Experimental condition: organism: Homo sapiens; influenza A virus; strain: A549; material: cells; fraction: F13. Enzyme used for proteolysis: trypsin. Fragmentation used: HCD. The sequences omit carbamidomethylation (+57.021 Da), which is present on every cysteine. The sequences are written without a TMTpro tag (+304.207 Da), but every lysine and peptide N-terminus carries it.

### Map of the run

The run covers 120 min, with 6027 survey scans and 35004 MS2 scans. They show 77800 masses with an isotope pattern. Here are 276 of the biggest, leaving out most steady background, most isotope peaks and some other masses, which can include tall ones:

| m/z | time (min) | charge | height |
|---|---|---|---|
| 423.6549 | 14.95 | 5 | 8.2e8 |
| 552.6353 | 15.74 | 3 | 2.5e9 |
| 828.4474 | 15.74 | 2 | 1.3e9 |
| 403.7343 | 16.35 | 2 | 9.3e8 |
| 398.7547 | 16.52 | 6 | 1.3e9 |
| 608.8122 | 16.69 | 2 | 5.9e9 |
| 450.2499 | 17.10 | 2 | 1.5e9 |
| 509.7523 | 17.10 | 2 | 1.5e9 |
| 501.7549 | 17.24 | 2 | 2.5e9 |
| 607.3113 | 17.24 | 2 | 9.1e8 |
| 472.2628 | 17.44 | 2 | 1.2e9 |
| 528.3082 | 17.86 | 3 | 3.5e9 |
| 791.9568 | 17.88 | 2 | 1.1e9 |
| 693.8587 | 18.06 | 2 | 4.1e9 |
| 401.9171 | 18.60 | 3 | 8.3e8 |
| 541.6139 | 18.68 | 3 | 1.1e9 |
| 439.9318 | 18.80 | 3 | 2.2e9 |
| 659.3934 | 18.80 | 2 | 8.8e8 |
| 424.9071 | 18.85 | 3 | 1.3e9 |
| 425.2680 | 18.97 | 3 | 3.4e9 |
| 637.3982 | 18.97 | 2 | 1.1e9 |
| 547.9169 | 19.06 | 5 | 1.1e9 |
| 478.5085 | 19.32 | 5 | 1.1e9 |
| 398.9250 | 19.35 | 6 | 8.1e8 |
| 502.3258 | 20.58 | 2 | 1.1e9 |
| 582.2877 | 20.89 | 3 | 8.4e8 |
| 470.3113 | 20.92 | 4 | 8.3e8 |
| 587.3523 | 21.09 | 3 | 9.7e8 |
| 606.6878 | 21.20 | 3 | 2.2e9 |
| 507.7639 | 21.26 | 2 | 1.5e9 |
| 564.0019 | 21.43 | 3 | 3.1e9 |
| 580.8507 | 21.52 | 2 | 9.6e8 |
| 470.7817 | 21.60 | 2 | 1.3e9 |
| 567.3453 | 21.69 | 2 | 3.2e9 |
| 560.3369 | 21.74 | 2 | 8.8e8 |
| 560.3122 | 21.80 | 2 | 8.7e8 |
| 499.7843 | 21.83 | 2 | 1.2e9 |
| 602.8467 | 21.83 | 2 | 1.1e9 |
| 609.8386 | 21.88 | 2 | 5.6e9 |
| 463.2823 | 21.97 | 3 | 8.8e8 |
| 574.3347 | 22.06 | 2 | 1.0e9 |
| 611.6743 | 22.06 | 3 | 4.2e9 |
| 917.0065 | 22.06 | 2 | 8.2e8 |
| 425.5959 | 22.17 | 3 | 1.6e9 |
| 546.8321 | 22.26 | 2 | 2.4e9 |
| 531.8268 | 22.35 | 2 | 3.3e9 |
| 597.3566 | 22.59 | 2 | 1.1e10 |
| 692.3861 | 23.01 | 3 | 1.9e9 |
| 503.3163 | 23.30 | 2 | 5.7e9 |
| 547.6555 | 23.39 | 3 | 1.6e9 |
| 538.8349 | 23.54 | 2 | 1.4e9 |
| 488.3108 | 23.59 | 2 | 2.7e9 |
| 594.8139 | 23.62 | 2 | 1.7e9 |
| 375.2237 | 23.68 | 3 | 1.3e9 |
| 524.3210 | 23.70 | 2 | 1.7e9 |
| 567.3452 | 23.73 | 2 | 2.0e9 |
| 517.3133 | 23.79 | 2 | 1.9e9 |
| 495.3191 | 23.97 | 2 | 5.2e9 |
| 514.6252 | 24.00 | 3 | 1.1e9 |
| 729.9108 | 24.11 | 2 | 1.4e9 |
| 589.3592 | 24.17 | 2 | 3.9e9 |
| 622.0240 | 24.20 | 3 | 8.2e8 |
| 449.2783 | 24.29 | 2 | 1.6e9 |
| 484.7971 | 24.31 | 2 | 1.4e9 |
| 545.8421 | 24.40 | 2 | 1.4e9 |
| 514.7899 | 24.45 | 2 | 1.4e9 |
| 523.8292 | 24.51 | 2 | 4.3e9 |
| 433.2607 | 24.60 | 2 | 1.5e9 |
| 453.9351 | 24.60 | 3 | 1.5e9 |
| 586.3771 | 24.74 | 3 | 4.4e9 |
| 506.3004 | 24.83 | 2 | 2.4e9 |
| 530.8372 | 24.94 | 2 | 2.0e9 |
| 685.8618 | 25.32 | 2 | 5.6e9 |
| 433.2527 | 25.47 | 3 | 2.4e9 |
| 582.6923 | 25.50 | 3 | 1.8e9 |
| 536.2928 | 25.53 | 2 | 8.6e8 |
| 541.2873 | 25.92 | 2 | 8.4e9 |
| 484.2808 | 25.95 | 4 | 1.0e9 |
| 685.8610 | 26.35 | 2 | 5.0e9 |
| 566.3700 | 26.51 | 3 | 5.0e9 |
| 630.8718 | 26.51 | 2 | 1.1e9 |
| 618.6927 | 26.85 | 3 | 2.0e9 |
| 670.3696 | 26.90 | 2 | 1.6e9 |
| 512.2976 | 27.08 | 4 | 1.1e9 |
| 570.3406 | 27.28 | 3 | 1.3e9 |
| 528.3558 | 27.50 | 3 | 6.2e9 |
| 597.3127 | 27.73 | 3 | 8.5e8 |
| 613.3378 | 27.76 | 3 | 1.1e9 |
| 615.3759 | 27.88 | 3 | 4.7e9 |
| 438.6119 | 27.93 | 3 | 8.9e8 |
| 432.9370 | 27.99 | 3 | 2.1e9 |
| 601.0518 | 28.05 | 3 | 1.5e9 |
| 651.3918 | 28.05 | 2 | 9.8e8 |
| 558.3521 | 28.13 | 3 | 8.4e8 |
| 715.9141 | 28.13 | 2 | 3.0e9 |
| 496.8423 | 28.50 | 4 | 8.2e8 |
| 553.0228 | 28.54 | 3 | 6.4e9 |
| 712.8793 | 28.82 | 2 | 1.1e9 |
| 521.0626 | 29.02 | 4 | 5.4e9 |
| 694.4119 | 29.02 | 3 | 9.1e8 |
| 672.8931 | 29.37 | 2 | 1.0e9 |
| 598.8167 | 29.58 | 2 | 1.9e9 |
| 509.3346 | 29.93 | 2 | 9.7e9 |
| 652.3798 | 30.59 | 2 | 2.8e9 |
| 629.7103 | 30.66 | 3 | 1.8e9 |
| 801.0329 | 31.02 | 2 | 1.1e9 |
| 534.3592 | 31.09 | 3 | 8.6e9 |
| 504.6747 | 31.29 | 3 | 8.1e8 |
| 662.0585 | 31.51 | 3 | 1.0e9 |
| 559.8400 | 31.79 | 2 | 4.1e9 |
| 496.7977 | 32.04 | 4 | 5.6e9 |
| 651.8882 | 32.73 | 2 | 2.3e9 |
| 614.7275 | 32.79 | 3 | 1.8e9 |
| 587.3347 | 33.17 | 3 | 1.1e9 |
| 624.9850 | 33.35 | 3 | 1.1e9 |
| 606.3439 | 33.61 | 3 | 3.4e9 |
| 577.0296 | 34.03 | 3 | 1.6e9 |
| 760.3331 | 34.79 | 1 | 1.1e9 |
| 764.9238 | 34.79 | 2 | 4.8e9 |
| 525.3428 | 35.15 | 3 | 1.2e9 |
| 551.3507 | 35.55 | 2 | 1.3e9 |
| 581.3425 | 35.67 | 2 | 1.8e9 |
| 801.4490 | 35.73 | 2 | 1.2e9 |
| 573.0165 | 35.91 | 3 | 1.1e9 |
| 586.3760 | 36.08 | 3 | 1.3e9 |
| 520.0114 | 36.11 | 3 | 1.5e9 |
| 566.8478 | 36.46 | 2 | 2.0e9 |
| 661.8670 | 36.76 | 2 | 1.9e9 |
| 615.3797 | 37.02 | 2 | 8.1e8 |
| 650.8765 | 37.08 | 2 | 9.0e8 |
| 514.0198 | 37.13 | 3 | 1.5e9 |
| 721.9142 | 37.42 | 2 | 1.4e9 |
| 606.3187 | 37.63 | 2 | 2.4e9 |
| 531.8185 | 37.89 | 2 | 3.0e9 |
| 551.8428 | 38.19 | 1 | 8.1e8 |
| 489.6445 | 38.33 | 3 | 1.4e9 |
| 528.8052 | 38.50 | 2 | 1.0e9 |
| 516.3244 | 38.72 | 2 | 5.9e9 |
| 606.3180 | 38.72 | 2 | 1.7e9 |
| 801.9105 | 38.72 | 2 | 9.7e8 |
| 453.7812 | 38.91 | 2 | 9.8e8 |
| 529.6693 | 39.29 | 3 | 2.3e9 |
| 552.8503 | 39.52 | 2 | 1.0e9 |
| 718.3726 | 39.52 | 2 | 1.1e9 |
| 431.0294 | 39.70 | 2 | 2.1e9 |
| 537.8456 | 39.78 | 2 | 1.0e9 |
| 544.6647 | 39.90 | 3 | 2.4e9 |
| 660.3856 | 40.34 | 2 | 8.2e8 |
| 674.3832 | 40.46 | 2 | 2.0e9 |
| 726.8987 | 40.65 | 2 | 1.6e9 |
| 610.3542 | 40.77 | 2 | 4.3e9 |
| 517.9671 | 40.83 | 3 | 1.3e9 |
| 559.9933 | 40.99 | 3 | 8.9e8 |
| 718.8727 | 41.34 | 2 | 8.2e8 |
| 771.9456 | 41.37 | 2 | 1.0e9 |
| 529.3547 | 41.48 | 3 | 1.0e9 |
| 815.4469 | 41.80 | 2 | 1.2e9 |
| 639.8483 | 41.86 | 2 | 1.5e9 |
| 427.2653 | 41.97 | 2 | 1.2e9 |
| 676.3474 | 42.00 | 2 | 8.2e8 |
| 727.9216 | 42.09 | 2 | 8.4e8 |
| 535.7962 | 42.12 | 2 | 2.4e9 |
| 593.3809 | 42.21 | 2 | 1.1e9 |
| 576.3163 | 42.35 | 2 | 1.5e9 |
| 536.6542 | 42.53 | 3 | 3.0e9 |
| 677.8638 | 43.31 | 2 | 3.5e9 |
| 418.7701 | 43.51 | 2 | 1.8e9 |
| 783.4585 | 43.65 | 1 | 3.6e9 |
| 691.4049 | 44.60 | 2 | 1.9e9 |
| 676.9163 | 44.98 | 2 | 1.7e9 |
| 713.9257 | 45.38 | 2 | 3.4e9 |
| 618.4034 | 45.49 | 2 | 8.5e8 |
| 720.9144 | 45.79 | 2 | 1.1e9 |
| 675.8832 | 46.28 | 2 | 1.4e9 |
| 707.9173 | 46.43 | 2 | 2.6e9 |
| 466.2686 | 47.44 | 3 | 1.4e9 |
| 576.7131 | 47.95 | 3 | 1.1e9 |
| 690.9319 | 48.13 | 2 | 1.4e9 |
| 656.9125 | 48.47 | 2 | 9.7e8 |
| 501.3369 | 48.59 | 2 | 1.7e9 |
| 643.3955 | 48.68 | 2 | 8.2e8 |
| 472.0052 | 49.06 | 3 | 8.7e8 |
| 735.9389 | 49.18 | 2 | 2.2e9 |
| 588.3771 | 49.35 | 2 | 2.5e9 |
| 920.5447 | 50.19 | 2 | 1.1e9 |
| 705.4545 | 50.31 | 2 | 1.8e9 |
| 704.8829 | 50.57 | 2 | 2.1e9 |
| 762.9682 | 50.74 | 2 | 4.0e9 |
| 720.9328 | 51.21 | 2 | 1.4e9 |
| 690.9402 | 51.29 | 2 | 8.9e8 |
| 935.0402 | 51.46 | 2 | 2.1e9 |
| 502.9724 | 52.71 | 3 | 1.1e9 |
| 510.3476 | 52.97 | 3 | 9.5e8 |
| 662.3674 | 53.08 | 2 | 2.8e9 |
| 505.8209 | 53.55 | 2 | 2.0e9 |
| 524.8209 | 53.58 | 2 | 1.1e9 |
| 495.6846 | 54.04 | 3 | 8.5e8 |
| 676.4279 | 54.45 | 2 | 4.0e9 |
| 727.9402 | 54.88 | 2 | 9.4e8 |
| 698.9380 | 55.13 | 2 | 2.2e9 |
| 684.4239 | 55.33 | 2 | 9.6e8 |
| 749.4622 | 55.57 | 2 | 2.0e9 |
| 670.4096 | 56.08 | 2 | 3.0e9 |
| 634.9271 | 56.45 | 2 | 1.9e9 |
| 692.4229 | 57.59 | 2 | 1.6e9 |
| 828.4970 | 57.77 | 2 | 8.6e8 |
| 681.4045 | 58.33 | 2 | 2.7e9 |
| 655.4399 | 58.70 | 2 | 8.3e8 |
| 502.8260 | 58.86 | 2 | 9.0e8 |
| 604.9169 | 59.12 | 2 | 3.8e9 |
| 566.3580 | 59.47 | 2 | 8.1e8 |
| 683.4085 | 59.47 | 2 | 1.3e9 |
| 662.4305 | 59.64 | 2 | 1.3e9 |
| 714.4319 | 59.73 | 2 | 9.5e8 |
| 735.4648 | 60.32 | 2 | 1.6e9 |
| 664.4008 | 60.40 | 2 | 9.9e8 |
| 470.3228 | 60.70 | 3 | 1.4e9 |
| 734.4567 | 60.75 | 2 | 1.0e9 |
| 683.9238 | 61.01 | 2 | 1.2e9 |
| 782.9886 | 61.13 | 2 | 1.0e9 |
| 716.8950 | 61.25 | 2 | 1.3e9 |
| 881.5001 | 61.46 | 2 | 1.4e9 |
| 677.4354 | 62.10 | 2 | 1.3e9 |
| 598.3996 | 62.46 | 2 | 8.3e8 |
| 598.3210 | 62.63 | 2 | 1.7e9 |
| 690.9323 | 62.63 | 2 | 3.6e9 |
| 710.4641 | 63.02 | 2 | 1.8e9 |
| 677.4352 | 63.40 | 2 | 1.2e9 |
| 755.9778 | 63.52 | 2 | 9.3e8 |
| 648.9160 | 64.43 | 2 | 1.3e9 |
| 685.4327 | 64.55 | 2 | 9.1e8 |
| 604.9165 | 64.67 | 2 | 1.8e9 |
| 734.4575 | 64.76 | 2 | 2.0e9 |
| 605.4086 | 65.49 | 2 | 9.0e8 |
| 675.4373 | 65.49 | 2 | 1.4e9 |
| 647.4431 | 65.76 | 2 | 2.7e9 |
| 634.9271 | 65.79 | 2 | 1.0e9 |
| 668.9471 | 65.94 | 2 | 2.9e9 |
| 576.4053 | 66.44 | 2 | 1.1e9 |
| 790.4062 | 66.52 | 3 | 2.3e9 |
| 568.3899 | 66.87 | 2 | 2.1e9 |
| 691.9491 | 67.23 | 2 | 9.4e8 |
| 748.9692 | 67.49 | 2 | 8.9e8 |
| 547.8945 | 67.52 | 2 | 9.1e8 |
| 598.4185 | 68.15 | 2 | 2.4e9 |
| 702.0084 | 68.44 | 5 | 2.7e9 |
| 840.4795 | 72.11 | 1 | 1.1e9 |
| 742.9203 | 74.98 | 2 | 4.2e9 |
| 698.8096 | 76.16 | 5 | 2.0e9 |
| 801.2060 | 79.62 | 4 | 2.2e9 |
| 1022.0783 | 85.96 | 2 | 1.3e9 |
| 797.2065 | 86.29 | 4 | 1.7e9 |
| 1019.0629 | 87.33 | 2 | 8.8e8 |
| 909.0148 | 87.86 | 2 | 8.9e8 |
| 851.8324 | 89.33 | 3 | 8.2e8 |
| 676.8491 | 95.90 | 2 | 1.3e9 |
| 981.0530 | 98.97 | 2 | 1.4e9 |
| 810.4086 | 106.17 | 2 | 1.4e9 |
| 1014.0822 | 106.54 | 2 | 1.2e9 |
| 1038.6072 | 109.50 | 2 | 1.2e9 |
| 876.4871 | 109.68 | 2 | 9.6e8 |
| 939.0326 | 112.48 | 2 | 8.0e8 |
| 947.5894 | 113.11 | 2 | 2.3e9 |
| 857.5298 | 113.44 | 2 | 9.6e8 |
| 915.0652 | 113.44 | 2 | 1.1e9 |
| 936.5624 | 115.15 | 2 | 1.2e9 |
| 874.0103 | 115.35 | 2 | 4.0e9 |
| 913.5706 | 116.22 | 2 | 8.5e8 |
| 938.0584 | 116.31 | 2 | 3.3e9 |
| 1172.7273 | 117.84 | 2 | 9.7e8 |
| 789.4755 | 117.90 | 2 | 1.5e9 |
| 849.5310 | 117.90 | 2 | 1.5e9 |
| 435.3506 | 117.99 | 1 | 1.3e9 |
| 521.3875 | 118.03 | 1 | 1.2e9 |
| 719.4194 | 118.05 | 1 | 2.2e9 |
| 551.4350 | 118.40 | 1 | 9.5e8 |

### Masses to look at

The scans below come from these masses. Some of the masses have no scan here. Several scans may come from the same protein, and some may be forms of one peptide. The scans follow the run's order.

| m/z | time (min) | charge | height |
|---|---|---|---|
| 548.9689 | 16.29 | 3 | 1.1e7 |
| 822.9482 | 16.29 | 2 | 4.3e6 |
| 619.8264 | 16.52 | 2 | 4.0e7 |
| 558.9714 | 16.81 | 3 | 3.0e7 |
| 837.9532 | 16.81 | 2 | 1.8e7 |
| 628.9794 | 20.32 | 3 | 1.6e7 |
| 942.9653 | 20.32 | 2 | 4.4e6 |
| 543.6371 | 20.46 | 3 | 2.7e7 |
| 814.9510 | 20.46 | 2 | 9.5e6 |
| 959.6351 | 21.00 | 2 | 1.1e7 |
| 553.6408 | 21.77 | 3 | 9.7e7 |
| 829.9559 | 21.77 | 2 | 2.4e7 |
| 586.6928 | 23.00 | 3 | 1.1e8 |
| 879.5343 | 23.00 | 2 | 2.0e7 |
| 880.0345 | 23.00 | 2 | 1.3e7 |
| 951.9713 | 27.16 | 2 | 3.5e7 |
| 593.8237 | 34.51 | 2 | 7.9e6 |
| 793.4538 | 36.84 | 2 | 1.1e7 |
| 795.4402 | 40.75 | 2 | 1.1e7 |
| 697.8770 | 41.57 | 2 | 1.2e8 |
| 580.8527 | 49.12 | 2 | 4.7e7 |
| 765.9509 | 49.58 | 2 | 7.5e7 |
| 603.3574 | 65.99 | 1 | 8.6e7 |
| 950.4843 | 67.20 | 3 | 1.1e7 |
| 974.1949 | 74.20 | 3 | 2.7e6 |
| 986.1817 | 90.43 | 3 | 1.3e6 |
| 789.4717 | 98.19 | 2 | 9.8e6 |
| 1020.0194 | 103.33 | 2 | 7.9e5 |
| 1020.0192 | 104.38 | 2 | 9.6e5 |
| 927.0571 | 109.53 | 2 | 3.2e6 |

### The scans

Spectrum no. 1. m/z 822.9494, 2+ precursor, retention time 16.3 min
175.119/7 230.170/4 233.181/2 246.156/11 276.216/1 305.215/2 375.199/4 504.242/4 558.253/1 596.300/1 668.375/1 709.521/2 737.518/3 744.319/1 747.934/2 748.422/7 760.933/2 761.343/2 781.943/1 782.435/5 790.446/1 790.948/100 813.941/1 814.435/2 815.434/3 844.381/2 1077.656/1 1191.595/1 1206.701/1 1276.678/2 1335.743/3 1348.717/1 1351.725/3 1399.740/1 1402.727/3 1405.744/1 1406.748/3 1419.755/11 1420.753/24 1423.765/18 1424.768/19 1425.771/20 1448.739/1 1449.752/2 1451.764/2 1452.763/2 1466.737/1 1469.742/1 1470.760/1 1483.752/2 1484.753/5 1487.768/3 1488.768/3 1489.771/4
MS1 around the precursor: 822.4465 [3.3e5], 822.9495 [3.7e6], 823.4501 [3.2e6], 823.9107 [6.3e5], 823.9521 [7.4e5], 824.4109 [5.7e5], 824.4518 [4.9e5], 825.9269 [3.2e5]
Proposed sequence: KM[Oxidation]QEEEAR
ID confidence: 0.90
Lower-ranked matches: -
Protein: Protein scribble homolog (SCRIB, Q14160)
Assignments:
y1 175.119
y2 246.156
tag ion 305.215
y3 375.199
y4 504.242
a1 709.521
b1 737.518
y6-NH3 744.319
y6 761.343
prec-CH4SO²⁺ 790.948
prec-H2O²⁺ 813.941
prec-NH3²⁺ 814.435
y7-CH4SO 844.381
b4-CH4SO 1077.656
b5-CH4SO 1206.701
b6-CH4SO 1335.743
b6 1399.740
b7-H2O 1452.763

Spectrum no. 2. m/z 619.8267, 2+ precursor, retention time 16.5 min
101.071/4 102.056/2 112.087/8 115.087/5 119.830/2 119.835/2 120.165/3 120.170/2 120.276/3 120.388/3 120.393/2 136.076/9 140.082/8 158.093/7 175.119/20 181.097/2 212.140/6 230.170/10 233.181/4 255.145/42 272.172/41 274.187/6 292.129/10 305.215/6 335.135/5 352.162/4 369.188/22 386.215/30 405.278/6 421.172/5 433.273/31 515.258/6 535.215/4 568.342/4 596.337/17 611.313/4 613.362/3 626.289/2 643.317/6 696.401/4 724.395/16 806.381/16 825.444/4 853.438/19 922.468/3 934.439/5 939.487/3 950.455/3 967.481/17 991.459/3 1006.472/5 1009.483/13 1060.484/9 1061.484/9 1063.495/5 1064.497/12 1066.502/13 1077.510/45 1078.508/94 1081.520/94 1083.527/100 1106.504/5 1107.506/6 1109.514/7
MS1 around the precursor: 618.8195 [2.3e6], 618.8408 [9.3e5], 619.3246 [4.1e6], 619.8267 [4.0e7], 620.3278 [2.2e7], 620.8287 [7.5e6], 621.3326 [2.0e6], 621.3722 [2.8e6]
Proposed sequence: QYQENPR
ID confidence: 0.99
Lower-ranked matches: -
Protein: Serine/threonine-protein kinase VRK2 (VRK2, Q86Y07)
Assignments:
imm. Q 101.071
imm. E 102.056
imm. R-NH3 112.087
imm. Y 136.076
y1-NH3 158.093
y1 175.119
y2-NH3 255.145
y2 272.172
tag ion 305.215
y3-NH3 369.188
y3 386.215
a1 405.278
internal YQE 421.172
b1 433.273
y4 515.258
internal YQEN 535.215
a2 568.342
b2 596.337
prec-NH3²⁺ 611.313
y5-NH3 626.289
y5 643.317
a3 696.401
b3 724.395
y6 806.381
a4 825.444
b4 853.438
a5 939.487
b5-NH3 950.455
b5 967.481

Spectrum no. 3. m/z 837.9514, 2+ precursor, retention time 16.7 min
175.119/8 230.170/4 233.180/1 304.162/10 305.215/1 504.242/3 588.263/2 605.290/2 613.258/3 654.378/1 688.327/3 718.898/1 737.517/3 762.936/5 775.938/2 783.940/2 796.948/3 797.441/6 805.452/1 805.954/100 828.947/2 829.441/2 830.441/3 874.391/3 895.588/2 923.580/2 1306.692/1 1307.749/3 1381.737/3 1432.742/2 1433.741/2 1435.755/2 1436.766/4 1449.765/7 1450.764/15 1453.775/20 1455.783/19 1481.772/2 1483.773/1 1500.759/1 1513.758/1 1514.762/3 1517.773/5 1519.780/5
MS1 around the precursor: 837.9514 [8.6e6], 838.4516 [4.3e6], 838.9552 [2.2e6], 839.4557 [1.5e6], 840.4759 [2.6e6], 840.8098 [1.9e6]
Proposed sequence: KGEM[Oxidation]TAEER
ID confidence: 0.90
Lower-ranked matches: -
Protein: Probable ATP-dependent RNA helicase DDX27 (DDX27, Q96GQ7)
Assignments:
y1 175.119
y2 304.162
tag ion 305.215
y4 504.242
y5-NH3 588.263
y5 605.290
y6-CH4SO 688.327
b1 737.517
prec-CH4SO²⁺ 805.954
prec-H2O²⁺ 828.947
prec-NH3²⁺ 829.441
y8-CH4SO 874.391
a3 895.588
b3 923.580
b7-CH4SO 1307.749
b8-NH3 1483.773

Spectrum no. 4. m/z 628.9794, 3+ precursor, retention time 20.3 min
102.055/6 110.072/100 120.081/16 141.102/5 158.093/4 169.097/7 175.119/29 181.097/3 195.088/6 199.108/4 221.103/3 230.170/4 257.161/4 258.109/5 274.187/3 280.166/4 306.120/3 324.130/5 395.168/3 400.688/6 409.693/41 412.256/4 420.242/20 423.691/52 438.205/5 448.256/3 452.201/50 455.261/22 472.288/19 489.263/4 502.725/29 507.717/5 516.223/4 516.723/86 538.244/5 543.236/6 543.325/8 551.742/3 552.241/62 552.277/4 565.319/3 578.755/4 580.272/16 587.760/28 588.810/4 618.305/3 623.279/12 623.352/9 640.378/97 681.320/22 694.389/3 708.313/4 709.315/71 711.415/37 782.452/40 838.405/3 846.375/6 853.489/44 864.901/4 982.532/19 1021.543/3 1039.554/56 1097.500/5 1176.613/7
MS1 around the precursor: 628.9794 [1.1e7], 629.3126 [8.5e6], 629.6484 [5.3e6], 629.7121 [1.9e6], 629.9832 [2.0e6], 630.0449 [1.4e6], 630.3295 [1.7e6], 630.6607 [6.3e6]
Proposed sequence: DCEHGEAAAPAPTVR
ID confidence: 0.99
Lower-ranked matches: -
Protein: RNA polymerase II elongation factor ELL (ELL, P55199)
Assignments:
imm. E 102.055
imm. H 110.072
internal AP-CO 141.102
y1-NH3 158.093
internal AP 169.097
y1 175.119
internal PT-H2O 181.097
internal HG 195.088
internal PT 199.108
y2-NH3 257.161
internal GEA 258.109
y2 274.187
internal EHG-H2O 306.120
internal EHG 324.130
internal HGEA 395.168
b1 420.242
b4²⁺ 423.691
b5²⁺ 452.201
y4-NH3 455.261
y4 472.288
b6-H2O²⁺ 507.717
b6²⁺ 516.723
b7-H2O²⁺ 543.236
y5 543.325
b7²⁺ 552.241
a2 552.277
b8-H2O²⁺ 578.755
b2 580.272
b8²⁺ 587.760
y12²⁺ 588.810
b9²⁺ 623.279
y6-NH3 623.352
y6 640.378
a3 681.320
y7-NH3 694.389
b3 709.315
y7 711.415
y8 782.452
b4 846.375
y9 853.489
y10 982.532
y11-H2O 1021.543
y11 1039.554
y12 1176.613

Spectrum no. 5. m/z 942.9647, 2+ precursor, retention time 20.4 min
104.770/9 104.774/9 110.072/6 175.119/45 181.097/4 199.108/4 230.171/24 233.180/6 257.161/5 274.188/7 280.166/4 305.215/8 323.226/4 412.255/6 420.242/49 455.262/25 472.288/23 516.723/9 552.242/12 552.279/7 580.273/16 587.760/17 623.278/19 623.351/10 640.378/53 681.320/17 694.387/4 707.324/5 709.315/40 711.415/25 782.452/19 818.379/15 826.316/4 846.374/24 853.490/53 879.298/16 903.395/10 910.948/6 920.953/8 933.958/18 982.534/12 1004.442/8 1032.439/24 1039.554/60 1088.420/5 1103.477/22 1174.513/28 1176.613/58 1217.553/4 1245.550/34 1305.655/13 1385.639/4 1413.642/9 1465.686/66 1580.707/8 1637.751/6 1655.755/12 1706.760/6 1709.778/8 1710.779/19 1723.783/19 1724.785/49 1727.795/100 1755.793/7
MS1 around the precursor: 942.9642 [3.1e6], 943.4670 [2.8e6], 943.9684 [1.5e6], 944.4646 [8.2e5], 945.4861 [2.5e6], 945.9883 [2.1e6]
Same neutral mass as scan 4, at another charge and at about the same time. Shared peaks include that scan's y4, y6, y7, y8, y9, y10, y11 and y12.
Proposed sequence: DCEHGEAAAPAPTVR
ID confidence: 0.99
Lower-ranked matches: -
Protein: RNA polymerase II elongation factor ELL (ELL, P55199)
Assignments:
imm. H 110.072
y1 175.119
internal PT-H2O 181.097
internal PT 199.108
y2-NH3 257.161
y2 274.188
tag ion 305.215
b1 420.242
y4-NH3 455.262
y4 472.288
b7²⁺ 552.242
a2 552.279
b2 580.273
b8²⁺ 587.760
b9²⁺ 623.278
y6-NH3 623.351
y6 640.378
a3 681.320
y7-NH3 694.387
b11²⁺ 707.324
b3 709.315
y7 711.415
y8 782.452
a4 818.379
b4 846.374
y9 853.490
b5 903.395
prec-H2O²⁺ 933.958
y10 982.534
a6 1004.442
b6 1032.439
y11 1039.554
b7 1103.477
b8 1174.513
y12 1176.613
a9 1217.553
b9 1245.550
y13 1305.655
a11 1385.639
b11 1413.642
y14 1465.686

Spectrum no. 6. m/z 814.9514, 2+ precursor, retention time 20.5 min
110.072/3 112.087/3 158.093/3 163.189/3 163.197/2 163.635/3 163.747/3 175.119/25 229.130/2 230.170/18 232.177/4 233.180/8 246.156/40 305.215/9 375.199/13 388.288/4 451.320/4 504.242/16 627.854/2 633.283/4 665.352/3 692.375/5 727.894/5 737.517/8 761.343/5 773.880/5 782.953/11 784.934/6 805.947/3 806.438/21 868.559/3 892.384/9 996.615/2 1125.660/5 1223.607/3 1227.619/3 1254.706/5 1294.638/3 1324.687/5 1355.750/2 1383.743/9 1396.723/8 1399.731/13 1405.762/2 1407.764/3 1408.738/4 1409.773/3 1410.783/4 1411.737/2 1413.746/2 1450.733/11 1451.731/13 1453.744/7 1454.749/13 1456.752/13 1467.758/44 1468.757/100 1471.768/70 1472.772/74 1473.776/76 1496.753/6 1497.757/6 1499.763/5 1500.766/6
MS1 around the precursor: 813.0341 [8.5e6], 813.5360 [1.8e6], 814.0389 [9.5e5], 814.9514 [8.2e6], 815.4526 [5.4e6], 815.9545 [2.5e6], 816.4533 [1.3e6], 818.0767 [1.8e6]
Against scan 1, this peptide measures about 16.00 Da lighter. The peaks in common include scan 1's b1, y1, y2, y3, y4 and y6. Moved by the same mass: that scan's b6 to 1383.743.
Proposed sequence: KMQEEEAR
ID confidence: 0.99
Lower-ranked matches: -
Protein: Protein scribble homolog (SCRIB, Q14160)
Assignments:
imm. R-NH3 112.087
y1-NH3 158.093
y1 175.119
y2-NH3 229.130
y2 246.156
tag ion 305.215
y3 375.199
y4 504.242
b5²⁺ 627.854
y5 633.283
b6²⁺ 692.375
b7²⁺ 727.894
b1 737.517
y6 761.343
prec-H2O²⁺ 805.947
prec-NH3²⁺ 806.438
b2 868.559
y7 892.384
b3 996.615
b4 1125.660
b5 1254.706
a6 1355.750
b6 1383.743

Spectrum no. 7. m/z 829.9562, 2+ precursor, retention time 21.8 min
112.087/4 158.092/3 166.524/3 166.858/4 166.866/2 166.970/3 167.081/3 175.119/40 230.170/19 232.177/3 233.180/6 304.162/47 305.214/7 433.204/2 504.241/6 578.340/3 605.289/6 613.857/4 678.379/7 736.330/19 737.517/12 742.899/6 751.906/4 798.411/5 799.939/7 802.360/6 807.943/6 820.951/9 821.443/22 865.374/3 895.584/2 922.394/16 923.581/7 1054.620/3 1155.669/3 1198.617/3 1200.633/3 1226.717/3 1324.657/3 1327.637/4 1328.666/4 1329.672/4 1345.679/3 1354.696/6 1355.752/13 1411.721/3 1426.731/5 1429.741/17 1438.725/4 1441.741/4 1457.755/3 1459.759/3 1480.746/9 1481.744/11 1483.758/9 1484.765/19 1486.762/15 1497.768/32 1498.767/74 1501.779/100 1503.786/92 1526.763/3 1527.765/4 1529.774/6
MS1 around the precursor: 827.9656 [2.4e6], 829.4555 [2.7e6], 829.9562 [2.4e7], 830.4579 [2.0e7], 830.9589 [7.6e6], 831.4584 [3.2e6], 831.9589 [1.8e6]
Against scan 3, the neutral mass is about 15.99 Da lighter. The peaks in common include that scan's b1, b3, y1, y2, y4 and y5.
Proposed sequence: KGEMTAEER
ID confidence: 0.99
Lower-ranked matches: -
Protein: Probable ATP-dependent RNA helicase DDX27 (DDX27, Q96GQ7)
Assignments:
imm. R-NH3 112.087
y1-NH3 158.092
y1 175.119
y2 304.162
tag ion 305.214
y3 433.204
y4 504.241
b5²⁺ 578.340
y5 605.289
b6²⁺ 613.857
b7²⁺ 678.379
y6 736.330
b1 737.517
b8²⁺ 742.899
prec-H2O²⁺ 820.951
prec-NH3²⁺ 821.443
y7 865.374
a3 895.584
y8 922.394
b3 923.581
b4 1054.620
b5 1155.669
b6 1226.717
b7 1355.752

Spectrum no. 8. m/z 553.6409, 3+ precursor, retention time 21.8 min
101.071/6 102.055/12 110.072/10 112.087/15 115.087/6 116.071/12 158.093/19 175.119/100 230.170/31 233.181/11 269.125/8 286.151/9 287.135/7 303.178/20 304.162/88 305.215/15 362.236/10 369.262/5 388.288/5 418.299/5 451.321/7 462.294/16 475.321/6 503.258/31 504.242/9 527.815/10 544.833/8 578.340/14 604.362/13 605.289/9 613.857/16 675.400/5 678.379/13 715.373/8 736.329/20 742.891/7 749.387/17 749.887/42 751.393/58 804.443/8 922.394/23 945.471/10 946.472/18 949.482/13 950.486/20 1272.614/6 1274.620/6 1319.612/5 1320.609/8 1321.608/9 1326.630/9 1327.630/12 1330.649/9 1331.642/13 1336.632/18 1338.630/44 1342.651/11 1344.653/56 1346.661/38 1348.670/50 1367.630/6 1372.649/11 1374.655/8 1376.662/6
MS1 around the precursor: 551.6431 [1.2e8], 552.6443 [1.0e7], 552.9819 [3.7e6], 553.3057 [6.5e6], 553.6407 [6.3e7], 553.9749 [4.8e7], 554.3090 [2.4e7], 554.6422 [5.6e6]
Same neutral mass as scan 7, at another charge and at about the same time. Recurring here: scan 7's b6²⁺, b7²⁺, y1, y2, y4, y5, y6 and y8.
Proposed sequence: KGEMTAEER
ID confidence: 0.99
Lower-ranked matches: -
Protein: Probable ATP-dependent RNA helicase DDX27 (DDX27, Q96GQ7)
Assignments:
imm. E 102.055
imm. R-NH3 112.087
y1-NH3 158.093
y1 175.119
y2-H2O 286.151
y2-NH3 287.135
y2 304.162
tag ion 305.215
b1²⁺ 369.262
b3²⁺ 462.294
y4 504.242
b4²⁺ 527.815
b5²⁺ 578.340
y5 605.289
b6²⁺ 613.857
b7²⁺ 678.379
y6 736.329
y8 922.394

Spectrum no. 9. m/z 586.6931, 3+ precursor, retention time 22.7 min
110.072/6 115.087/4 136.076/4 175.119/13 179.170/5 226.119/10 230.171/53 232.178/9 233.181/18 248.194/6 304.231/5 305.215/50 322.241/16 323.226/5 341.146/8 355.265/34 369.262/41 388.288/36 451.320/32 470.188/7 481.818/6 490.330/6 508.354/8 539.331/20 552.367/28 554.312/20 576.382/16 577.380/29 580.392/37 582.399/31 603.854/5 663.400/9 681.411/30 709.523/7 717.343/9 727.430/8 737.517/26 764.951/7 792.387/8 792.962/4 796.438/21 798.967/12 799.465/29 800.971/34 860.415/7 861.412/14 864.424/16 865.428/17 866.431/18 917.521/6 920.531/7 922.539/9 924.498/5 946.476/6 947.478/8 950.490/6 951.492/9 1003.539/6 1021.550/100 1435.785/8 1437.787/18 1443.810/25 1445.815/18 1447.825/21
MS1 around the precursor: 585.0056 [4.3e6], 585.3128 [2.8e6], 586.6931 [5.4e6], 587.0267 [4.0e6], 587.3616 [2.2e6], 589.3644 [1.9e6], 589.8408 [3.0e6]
Proposed sequence: KPQDETK
ID confidence: 0.99
Lower-ranked matches: -
Protein: Nucleolar protein 11 (NOL11, Q9H8H0)
Assignments:
tag ion 305.215
internal PQD 341.146
b1²⁺ 369.262
y1 451.320
internal PQDE 470.188
b3²⁺ 481.818
b4²⁺ 539.331
y2 552.367
b5²⁺ 603.854
y3-H2O 663.400
y3 681.411
a1 709.523
b1 737.517
y4 796.438
y5 924.498
y6-H2O 1003.539
y6 1021.550

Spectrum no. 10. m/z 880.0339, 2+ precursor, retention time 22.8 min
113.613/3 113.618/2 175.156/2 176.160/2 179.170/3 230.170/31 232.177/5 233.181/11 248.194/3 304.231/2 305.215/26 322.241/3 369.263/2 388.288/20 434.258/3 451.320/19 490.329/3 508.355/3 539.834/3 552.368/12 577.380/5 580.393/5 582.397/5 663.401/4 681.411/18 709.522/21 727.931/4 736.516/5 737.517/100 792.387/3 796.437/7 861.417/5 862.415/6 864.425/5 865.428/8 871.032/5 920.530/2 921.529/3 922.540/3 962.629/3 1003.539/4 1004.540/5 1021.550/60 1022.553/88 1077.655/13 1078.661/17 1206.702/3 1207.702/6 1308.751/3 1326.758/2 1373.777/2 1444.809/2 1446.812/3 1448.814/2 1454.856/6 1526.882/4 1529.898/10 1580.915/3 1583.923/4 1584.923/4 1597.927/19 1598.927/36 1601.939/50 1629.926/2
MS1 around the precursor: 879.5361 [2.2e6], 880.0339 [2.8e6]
Proposed sequence: KPQDETK picked at isotope +1
ID confidence: 0.98
Lower-ranked matches: -
Protein: Nucleolar protein 11 (NOL11, Q9H8H0)
Assignments:
tag ion 305.215
y1 451.320
y2 552.368
y3-H2O 663.401
y3 681.411
a1 709.522
b1 737.517
y4 796.437
b3 962.629
y6-H2O 1003.539
y6-H2O+i 1004.540
y6 1021.550
y6+i 1022.553
b4 1077.655
b4+i 1078.661
b5 1206.702
b5+i 1207.702

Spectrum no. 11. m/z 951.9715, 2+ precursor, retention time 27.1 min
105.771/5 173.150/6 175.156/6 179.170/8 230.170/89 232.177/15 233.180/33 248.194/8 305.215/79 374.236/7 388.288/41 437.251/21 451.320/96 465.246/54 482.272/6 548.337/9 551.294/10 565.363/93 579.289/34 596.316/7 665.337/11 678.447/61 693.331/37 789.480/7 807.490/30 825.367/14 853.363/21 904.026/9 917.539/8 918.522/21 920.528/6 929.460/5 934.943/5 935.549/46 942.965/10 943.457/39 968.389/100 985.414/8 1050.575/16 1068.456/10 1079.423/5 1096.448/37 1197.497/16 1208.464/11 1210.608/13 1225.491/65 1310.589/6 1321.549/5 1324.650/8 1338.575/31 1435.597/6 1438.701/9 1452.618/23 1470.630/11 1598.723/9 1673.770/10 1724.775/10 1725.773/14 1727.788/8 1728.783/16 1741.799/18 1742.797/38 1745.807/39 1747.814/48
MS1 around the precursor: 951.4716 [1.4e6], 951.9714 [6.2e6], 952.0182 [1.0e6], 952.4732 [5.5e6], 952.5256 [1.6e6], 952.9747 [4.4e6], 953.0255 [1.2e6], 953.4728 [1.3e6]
Proposed sequence: CNNCDQELNK
ID confidence: 0.99
Lower-ranked matches: -
Protein: Nucleolar protein 11 (NOL11, Q9H8H0)
Assignments:
tag ion 305.215
a1 437.251
y1 451.320
b1 465.246
y2-NH3 548.337
a2 551.294
y2 565.363
b2 579.289
a3 665.337
y3 678.447
b3 693.331
y4-H2O 789.480
y4 807.490
a4 825.367
b4 853.363
y5-H2O 917.539
y5-NH3 918.522
y5 935.549
prec-H2O²⁺ 942.965
prec-NH3²⁺ 943.457
b5 968.389
y6 1050.575
a6 1068.456
b6-NH3 1079.423
b6 1096.448
a7 1197.497
b7-NH3 1208.464
y7 1210.608
b7 1225.491
a8 1310.589
b8-NH3 1321.549
y8 1324.650
b8 1338.575
b9-NH3 1435.597
y9 1438.701
b9 1452.618

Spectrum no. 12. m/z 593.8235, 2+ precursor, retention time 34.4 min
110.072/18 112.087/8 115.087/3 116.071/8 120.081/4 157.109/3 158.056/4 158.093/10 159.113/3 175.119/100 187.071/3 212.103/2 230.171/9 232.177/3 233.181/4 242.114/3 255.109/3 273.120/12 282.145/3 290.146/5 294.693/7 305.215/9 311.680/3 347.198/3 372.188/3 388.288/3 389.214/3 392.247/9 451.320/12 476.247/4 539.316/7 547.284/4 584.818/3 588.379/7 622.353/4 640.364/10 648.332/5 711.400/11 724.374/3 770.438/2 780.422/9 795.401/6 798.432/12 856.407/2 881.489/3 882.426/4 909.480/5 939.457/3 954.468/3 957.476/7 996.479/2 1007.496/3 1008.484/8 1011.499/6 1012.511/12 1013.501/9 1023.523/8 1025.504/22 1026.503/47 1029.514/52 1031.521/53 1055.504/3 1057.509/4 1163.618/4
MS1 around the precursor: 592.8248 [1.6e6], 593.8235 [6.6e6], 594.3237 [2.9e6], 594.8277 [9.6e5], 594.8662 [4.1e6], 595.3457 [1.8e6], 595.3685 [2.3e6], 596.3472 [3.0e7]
Proposed sequence: SFTASVDR
ID confidence: 0.99
Lower-ranked matches: -
Protein: Nucleolar protein 11 (NOL11, Q9H8H0)
Assignments:
imm. R-NH3 112.087
imm. F 120.081
y1-H2O 157.109
y1-NH3 158.093
y1 175.119
y2-NH3 273.120
y2 290.146
tag ion 305.215
y3-NH3 372.188
y3 389.214
b1 392.247
y4 476.247
b2 539.316
y5 547.284
prec-H2O²⁺ 584.818
b3-H2O 622.353
b3 640.364
y6 648.332
b4 711.400
a5 770.438
b5-H2O 780.422
y7 795.401
b5 798.432

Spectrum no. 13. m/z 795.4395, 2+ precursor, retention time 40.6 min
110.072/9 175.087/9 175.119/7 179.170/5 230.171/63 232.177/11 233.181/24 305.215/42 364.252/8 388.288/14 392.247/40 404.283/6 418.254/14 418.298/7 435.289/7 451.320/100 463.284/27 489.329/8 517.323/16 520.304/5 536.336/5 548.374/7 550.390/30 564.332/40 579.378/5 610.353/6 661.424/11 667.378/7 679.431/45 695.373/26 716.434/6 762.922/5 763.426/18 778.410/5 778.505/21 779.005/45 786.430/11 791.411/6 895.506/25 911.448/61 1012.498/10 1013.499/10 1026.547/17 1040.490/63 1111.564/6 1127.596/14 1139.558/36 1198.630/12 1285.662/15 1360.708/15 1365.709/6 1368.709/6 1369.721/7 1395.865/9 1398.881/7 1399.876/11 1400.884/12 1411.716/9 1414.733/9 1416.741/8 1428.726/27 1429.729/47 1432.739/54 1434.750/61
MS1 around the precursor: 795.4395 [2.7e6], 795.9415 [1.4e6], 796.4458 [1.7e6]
Proposed sequence: SATMTDEVK
ID confidence: 0.99
Lower-ranked matches: -
Protein: Probable ATP-dependent RNA helicase DDX27 (DDX27, Q96GQ7)
Assignments:
tag ion 305.215
a1 364.252
b1 392.247
a2 435.289
y1 451.320
b2 463.284
a3 536.336
y2 550.390
b3 564.332
y3-H2O 661.424
a4 667.378
y3 679.431
b4 695.373
b5-H2O 778.410
prec-H2O²⁺ 786.430
y5 895.506
b6 911.448
a7 1012.498
a7+i 1013.499
y6 1026.547
b7 1040.490
a8 1111.564
y7 1127.596
b8 1139.558
y8 1198.630

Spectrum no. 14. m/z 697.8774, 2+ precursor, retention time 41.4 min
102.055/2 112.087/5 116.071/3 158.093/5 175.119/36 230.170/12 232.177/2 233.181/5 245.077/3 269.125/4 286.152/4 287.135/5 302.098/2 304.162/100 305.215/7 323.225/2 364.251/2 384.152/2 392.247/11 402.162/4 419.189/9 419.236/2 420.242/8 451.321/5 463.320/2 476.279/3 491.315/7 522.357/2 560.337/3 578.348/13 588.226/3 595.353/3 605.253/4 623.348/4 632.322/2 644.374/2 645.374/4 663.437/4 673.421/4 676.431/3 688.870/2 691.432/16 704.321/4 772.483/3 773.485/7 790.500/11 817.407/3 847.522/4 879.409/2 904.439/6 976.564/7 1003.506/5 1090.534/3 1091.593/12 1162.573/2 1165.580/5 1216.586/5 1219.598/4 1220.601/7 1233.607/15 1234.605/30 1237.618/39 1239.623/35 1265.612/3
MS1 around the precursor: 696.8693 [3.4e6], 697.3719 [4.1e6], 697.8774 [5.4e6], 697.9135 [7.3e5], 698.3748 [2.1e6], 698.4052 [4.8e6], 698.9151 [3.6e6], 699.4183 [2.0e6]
Proposed sequence: SVSLVGEDER
ID confidence: 0.99
Lower-ranked matches: -
Protein: Probable ATP-dependent RNA helicase DDX27 (DDX27, Q96GQ7)
Assignments:
imm. E 102.055
imm. R-NH3 112.087
y1-NH3 158.093
y1 175.119
internal ED 245.077
y2-H2O 286.152
y2-NH3 287.135
internal GED 302.098
y2 304.162
tag ion 305.215
a1 364.251
b1 392.247
y3-NH3 402.162
y3 419.189
a2 463.320
b2 491.315
b3-H2O 560.337
b3 578.348
y5-NH3 588.226
y5 605.253
a4 663.437
b4-H2O 673.421
prec-H2O²⁺ 688.870
b4 691.432
y6 704.321
b5-H2O 772.483
b5 790.500
y7 817.407
b6 847.522
y8 904.439
b7 976.564
y9 1003.506
b8 1091.593

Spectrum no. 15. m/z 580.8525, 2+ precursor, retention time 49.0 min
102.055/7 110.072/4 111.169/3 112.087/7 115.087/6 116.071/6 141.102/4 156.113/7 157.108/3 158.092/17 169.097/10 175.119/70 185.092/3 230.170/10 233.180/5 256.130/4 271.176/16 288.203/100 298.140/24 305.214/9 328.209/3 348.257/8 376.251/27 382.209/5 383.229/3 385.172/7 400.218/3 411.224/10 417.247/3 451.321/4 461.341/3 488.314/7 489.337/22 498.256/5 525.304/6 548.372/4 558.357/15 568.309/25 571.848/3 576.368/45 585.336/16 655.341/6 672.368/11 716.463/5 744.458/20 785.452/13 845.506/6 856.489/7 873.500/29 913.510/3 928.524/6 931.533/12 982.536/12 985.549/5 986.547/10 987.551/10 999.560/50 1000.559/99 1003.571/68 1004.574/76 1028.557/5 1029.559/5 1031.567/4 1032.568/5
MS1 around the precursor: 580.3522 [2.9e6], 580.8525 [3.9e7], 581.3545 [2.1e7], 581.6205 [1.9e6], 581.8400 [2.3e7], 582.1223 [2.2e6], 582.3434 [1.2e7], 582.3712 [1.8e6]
Proposed sequence: ALSPAELR
ID confidence: 0.99
Lower-ranked matches: -
Protein: Protein scribble homolog (SCRIB, Q14160)
Assignments:
imm. E 102.055
imm. R-NH3 112.087
internal PA-CO 141.102
y1-H2O 157.108
y1-NH3 158.092
internal PA 169.097
y1 175.119
internal SP 185.092
internal SPA 256.130
y2-NH3 271.176
y2 288.203
internal PAE 298.140
tag ion 305.214
a1 348.257
b1 376.251
internal SPAE 385.172
y3-NH3 400.218
internal PAEL 411.224
y3 417.247
a2 461.341
b2 489.337
a3 548.372
b3-H2O 558.357
y5-NH3 568.309
prec-H2O²⁺ 571.848
b3 576.368
y5 585.336
y6-NH3 655.341
y6 672.368
a5 716.463
b5 744.458
y7 785.452
a6 845.506
b6 873.500

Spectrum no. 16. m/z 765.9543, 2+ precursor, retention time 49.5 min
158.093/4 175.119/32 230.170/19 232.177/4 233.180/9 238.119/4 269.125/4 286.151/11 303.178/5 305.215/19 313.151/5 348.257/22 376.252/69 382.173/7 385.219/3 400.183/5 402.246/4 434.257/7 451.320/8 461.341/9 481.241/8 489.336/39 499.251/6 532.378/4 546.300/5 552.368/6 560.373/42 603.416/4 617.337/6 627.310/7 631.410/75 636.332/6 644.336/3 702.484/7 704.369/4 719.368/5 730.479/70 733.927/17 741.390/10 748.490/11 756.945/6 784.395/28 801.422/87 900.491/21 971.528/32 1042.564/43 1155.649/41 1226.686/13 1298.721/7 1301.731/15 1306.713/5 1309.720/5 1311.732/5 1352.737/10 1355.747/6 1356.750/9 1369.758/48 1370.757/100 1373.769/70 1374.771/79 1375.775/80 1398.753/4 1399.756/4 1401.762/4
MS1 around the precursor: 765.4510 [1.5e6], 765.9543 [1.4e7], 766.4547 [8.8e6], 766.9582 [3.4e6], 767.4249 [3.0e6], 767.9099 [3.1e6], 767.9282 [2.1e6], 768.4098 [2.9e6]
Proposed sequence: ALAAVPSAGSVQR
ID confidence: 0.99
Lower-ranked matches: -
Protein: Protein scribble homolog (SCRIB, Q14160)
Assignments:
y1-NH3 158.093
y1 175.119
y2-NH3 286.151
y2 303.178
tag ion 305.215
internal PSAG 313.151
a1 348.257
b1 376.252
y3-NH3 385.219
internal PSAGS 400.183
y3 402.246
a2 461.341
b2 489.336
internal PSAGSV 499.251
a3 532.378
y5 546.300
b3 560.373
a4 603.416
y6 617.337
b4 631.410
a5 702.484
y7 704.369
b5 730.479
prec-H2O²⁺ 756.945
y8-NH3 784.395
y8 801.422
y9 900.491
y10 971.528
y11 1042.564
y12 1155.649

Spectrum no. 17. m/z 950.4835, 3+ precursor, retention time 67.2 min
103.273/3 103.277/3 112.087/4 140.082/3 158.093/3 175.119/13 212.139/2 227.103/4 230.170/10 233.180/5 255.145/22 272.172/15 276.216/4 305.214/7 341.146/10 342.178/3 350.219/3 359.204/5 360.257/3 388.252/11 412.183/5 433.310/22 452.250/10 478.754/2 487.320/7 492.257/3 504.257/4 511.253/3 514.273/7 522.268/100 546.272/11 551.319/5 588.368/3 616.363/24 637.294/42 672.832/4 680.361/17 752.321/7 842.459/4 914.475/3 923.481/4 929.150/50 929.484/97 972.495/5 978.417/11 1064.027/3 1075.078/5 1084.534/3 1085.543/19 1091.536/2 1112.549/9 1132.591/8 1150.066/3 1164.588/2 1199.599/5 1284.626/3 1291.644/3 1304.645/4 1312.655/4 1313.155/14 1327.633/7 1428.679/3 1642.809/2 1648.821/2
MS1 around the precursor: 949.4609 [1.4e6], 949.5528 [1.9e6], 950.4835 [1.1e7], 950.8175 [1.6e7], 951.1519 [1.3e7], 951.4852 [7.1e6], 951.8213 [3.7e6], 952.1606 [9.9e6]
Proposed sequence: M[Oxidation]VEPENAVTITPLRPEDDYSPR
ID confidence: 0.99
Lower-ranked matches: -
Protein: Protein scribble homolog (SCRIB, Q14160)
Assignments:
imm. R-NH3 112.087
y1-NH3 158.093
y1 175.119
internal EP 227.103
y2-NH3 255.145
y2 272.172
tag ion 305.214
internal PEN 341.146
y3-NH3 342.178
y3 359.204
internal PENA 412.183
b1 452.250
b2-CH4SO 487.320
y4-H2O 504.257
internal PENAV 511.253
y4 522.268
b2 551.319
b3-CH4SO 616.363
y5 637.294
y11²⁺ 672.832
b3 680.361
y6 752.321
b5-CH4SO 842.459
prec-CH4SO³⁺ 929.150
prec-CH4SO³⁺+i 929.484
y17²⁺ 972.495
y8 978.417
y19²⁺ 1085.543
b7 1091.536
y20²⁺ 1150.066
b18²⁺ 1164.588
y21²⁺ 1199.599
b9 1291.644
y11-NH3 1327.633
y12-NH3 1428.679
y14-NH3 1642.809

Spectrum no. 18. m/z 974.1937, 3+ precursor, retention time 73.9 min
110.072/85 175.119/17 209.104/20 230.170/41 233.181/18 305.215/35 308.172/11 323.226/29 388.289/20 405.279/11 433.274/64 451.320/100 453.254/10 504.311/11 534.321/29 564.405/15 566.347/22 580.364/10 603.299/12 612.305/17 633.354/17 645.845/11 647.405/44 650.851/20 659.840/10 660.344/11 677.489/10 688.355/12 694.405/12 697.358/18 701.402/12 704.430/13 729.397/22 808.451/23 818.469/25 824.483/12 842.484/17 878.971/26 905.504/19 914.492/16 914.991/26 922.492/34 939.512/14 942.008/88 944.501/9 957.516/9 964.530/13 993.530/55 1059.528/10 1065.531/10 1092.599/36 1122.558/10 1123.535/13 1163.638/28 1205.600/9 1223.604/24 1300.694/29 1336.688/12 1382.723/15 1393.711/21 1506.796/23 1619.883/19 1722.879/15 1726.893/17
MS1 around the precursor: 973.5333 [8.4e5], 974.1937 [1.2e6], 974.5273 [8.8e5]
Proposed sequence: not identified
Seems to contain ions of: QTIGNSCGTIGLIHAVANNQDK (3+, m/z 973.86): y1 451.320, b2 534.321, y2 566.347, b3 647.405, y3 694.405, b4 704.430, y4 808.451, b5 818.469, b6 905.504, y5 922.492, y6 993.530, b7 1065.531, y7 1092.599, b8 1122.558, y8 1163.638, b9 1223.604, y9 1300.694, b10 1336.688, b11 1393.711, b12 1506.796, b13 1619.883

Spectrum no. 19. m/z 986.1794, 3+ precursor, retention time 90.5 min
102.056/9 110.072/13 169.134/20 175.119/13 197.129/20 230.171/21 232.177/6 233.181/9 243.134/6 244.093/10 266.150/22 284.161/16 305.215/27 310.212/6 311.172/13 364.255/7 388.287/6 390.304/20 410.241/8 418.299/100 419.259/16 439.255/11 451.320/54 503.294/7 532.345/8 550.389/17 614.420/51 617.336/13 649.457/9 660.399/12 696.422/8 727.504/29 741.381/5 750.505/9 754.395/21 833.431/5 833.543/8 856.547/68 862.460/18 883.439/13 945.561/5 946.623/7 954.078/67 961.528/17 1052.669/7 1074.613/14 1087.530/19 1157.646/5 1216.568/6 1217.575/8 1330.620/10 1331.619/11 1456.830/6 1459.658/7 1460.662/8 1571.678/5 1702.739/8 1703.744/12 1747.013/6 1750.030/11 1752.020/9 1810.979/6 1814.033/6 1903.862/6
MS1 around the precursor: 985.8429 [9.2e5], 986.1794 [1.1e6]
Proposed sequence: LPVIEPVSINEENEGFEHNTQVR picked at isotope +2
ID confidence: 0.90
Lower-ranked matches: LPVIEPVSIN[Deamidated]EENEGFEHNTQVR picked at isotope +1 (0.05)
A deamidated peptide is hard to tell from a heavier isotope of the unmodified one.
Protein: Non-structural maintenance of chromosomes element 4 homolog A (NSMCE4A, Q9NXX6)
Assignments under the best match:
imm. E 102.056
imm. H 110.072
internal PV-CO 169.134
y1 175.119
internal PV 197.129
internal IE 243.134
internal NE 244.093
internal PVS-H2O 266.150
internal PVS 284.161
tag ion 305.215
internal PVI 310.212
a1 390.304
b1 418.299
internal PVIE 439.255
y4 503.294
b3 614.420
y5 617.336
b4 727.504
y6 754.395
b5 856.547
y7 883.439
b7 1052.669
y9 1087.530
y10 1216.568
y10+i 1217.575
y11 1330.620
y11+i 1331.619
y12 1459.658
y12+i 1460.662
y13-NH3 1571.678
y14 1702.739
y14+i 1703.744

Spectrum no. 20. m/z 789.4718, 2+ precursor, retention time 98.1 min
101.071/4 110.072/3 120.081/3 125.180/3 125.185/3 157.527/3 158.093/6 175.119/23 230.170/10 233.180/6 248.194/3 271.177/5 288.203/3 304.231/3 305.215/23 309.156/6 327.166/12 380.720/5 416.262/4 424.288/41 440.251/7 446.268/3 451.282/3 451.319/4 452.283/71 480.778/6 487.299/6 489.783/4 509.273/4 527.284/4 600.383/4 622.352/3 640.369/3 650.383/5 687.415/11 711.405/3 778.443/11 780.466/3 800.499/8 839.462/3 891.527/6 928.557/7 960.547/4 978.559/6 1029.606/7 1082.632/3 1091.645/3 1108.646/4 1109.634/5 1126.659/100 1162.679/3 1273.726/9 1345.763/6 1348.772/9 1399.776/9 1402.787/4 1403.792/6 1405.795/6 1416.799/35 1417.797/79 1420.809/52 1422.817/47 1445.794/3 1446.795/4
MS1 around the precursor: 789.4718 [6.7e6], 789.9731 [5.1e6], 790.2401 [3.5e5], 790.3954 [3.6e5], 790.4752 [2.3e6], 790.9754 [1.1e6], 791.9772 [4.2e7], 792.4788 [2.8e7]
Proposed sequence: FPTQISLAQLR
ID confidence: 0.99
Lower-ranked matches: -
Protein: Transcription intermediary factor 1-alpha (TRIM24, O15164)
Assignments:
imm. Q 101.071
imm. F 120.081
y1-NH3 158.093
y1 175.119
y2-NH3 271.177
y2 288.203
tag ion 305.215
internal PTQ-H2O 309.156
internal PTQ 327.166
y3 416.262
a1 424.288
internal PTQI 440.251
b1 452.283
y4 487.299
internal PTQIS 527.284
y5 600.383
internal PTQISL 640.369
b3 650.383
y6 687.415
b4 778.443
prec-H2O²⁺ 780.466
y7 800.499
b5 891.527
y8 928.557
b6-H2O 960.547
b6 978.559
y9 1029.606
b7 1091.645
y10-H2O 1108.646
y10-NH3 1109.634
y10 1126.659
b8 1162.679

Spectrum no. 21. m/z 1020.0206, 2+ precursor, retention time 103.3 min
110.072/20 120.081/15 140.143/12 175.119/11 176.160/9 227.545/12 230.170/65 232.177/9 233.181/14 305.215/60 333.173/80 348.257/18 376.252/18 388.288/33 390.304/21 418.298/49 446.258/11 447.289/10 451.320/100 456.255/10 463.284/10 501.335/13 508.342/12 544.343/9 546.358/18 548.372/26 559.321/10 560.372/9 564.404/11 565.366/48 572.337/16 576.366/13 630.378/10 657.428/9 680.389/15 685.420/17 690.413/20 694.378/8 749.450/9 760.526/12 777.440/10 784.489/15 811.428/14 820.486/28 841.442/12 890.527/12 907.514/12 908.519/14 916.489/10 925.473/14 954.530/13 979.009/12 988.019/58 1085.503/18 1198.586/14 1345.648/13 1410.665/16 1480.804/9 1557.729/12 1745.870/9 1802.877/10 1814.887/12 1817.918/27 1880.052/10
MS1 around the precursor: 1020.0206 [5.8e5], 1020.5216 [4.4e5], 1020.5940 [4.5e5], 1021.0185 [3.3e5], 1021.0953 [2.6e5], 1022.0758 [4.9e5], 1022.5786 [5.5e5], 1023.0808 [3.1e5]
Proposed sequence: LM[Oxidation]EFLCNMDNK
ID confidence: 0.99
Lower-ranked matches: -
Protein: Inner centromere protein (INCENP, Q9NQS7)
Assignments:
imm. F 120.081
tag ion 305.215
a1 390.304
b1 418.298
y1 451.320
b2-CH4SO 501.335
y2 565.366
b3-CH4SO 630.378
y3 680.389
b3 694.378
y4 811.428
b4 841.442
b5-CH4SO 890.527
y5 925.473
b5 954.530
prec-CH4SO²⁺ 988.019
y6 1085.503
y7 1198.586
y8 1345.648
b9-CH4SO 1410.665
y10-CH4SO 1557.729

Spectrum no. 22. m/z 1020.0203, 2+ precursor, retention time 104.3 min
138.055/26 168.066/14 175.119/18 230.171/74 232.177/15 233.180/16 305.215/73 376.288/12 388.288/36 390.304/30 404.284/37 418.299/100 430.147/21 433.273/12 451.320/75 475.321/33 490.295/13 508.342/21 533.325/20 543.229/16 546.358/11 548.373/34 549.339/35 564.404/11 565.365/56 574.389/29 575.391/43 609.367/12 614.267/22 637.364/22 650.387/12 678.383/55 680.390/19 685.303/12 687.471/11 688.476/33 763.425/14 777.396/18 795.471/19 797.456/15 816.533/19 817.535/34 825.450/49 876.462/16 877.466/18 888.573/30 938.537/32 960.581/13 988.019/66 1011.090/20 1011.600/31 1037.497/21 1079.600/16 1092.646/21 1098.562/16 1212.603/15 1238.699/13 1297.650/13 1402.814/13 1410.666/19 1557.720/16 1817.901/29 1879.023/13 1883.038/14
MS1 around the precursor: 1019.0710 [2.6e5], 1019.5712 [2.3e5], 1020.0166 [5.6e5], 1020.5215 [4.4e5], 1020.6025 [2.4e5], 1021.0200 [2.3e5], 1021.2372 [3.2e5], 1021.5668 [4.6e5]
The same precursor as scan 21. A modification may sit on another residue here, which would move the fragments between the two sites. The peaks in common include that scan's b1, y1, y2 and y3.
Proposed sequence: LMEFLCNM[Oxidation]DNK
ID confidence: 0.99
Lower-ranked matches: -
Protein: Inner centromere protein (INCENP, Q9NQS7)
Assignments:
tag ion 305.215
a1 390.304
b1 418.299
y1 451.320
b2 549.339
y2 565.365
a3 650.387
b3 678.383
y3 680.390
y4-CH4SO 763.425
a4 797.456
b4 825.450
y5-CH4SO 877.466
b5 938.537
prec-CH4SO²⁺ 988.019
y6-CH4SO 1037.497
b6 1098.562
b7 1212.603
y8-CH4SO 1297.650
b9-CH4SO 1410.666

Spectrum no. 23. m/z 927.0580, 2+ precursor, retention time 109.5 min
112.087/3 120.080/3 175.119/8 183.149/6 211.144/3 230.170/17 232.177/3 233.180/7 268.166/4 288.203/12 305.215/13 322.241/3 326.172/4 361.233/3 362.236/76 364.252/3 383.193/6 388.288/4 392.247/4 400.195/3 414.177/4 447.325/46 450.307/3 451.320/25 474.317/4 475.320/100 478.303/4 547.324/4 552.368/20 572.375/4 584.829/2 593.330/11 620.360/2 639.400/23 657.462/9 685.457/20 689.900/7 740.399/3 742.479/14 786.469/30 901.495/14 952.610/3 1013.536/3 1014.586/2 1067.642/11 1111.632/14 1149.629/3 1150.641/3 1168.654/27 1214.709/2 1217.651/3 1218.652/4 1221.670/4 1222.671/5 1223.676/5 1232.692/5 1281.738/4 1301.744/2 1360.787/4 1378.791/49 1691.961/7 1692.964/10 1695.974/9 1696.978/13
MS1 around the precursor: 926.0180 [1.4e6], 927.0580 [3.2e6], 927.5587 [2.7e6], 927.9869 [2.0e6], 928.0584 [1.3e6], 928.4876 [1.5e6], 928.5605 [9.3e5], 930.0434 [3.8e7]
Proposed sequence: GIPLGPLDFSTK
ID confidence: 0.99
Lower-ranked matches: -
Protein: Serine/threonine-protein kinase VRK2 (VRK2, Q86Y07)
Assignments:
imm. F 120.080
internal IP-CO 183.149
internal IP 211.144
internal PLG 268.166
tag ion 305.215
internal PLD 326.172
b1 362.236
internal GPLD 383.193
a2 447.325
y1 451.320
b2 475.320
internal PLGPL 478.303
y2 552.368
b3 572.375
y8²⁺ 584.829
internal PLGPLD 593.330
y3 639.400
a4 657.462
b4 685.457
y10²⁺ 689.900
b5 742.479
y4 786.469
y5 901.495
b7 952.610
y6 1014.586
b8 1067.642
y7 1111.632
y8-H2O 1150.641
y8 1168.654
b9 1214.709
y9 1281.738
b10 1301.744
y10-H2O 1360.787
y10 1378.791

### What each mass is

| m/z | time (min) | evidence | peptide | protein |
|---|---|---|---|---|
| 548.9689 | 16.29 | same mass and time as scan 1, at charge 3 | KM[Oxidation]QEEEAR | SCRIB |
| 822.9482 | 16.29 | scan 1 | KM[Oxidation]QEEEAR | SCRIB |
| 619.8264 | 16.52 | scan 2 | QYQENPR | VRK2 |
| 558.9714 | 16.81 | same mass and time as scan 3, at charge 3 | KGEM[Oxidation]TAEER | DDX27 |
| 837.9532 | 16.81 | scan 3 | KGEM[Oxidation]TAEER | DDX27 |
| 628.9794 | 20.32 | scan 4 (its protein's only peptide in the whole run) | DCEHGEAAAPAPTVR | ELL (rests on one peptide) |
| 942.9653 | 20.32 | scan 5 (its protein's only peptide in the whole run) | DCEHGEAAAPAPTVR | ELL (rests on one peptide) |
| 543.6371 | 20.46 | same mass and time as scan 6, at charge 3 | KMQEEEAR | SCRIB |
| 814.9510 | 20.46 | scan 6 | KMQEEEAR | SCRIB |
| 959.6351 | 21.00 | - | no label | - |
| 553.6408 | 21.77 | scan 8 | KGEMTAEER | DDX27 |
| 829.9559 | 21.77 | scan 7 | KGEMTAEER | DDX27 |
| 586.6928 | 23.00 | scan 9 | KPQDETK | NOL11 |
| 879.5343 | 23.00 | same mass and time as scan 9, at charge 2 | KPQDETK | NOL11 |
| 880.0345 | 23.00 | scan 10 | KPQDETK picked at isotope +1 | NOL11 |
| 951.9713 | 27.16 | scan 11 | CNNCDQELNK | NOL11 |
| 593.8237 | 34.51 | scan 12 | SFTASVDR | NOL11 |
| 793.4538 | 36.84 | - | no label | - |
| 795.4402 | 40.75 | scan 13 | SATMTDEVK | DDX27 |
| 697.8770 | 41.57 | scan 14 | SVSLVGEDER | DDX27 |
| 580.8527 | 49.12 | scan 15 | ALSPAELR | SCRIB |
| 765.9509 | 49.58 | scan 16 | ALAAVPSAGSVQR | SCRIB |
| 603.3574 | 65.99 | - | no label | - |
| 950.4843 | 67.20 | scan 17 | M[Oxidation]VEPENAVTITPLRPEDDYSPR | SCRIB |
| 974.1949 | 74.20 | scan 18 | no label | - |
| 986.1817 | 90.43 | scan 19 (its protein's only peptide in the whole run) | LPVIEPVSINEENEGFEHNTQVR picked at isotope +2 | NSMCE4A (rests on one peptide) |
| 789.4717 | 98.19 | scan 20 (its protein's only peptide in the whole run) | FPTQISLAQLR | TRIM24 (rests on one peptide) |
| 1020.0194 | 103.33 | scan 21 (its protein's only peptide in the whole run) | LM[Oxidation]EFLCNMDNK | INCENP (rests on one peptide) |
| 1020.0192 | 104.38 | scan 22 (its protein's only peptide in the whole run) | LMEFLCNM[Oxidation]DNK | INCENP (rests on one peptide) |
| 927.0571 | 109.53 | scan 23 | GIPLGPLDFSTK | VRK2 |

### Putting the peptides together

- Scans 1, 6, 15, 16 and 17: 4 peptides of Protein scribble homolog (SCRIB, Q14160). These scans cover residues 816-837, 1270-1282, 1387-1394 and 1484-1491 of its 1655 residues.
- Scans 2 and 23: 2 peptides of Serine/threonine-protein kinase VRK2 (VRK2, Q86Y07). These scans cover residues 201-207 and 317-328 of its 508 residues.
- Scans 3, 7, 8, 13 and 14: 3 peptides of Probable ATP-dependent RNA helicase DDX27 (DDX27, Q96GQ7). These scans cover residues 371-379, 532-541 and 660-668 of its 765 residues.
- Scans 9, 10, 11 and 12: 3 peptides of Nucleolar protein 11 (NOL11, Q9H8H0). These scans cover residues 206-213 and 557-573 of its 719 residues.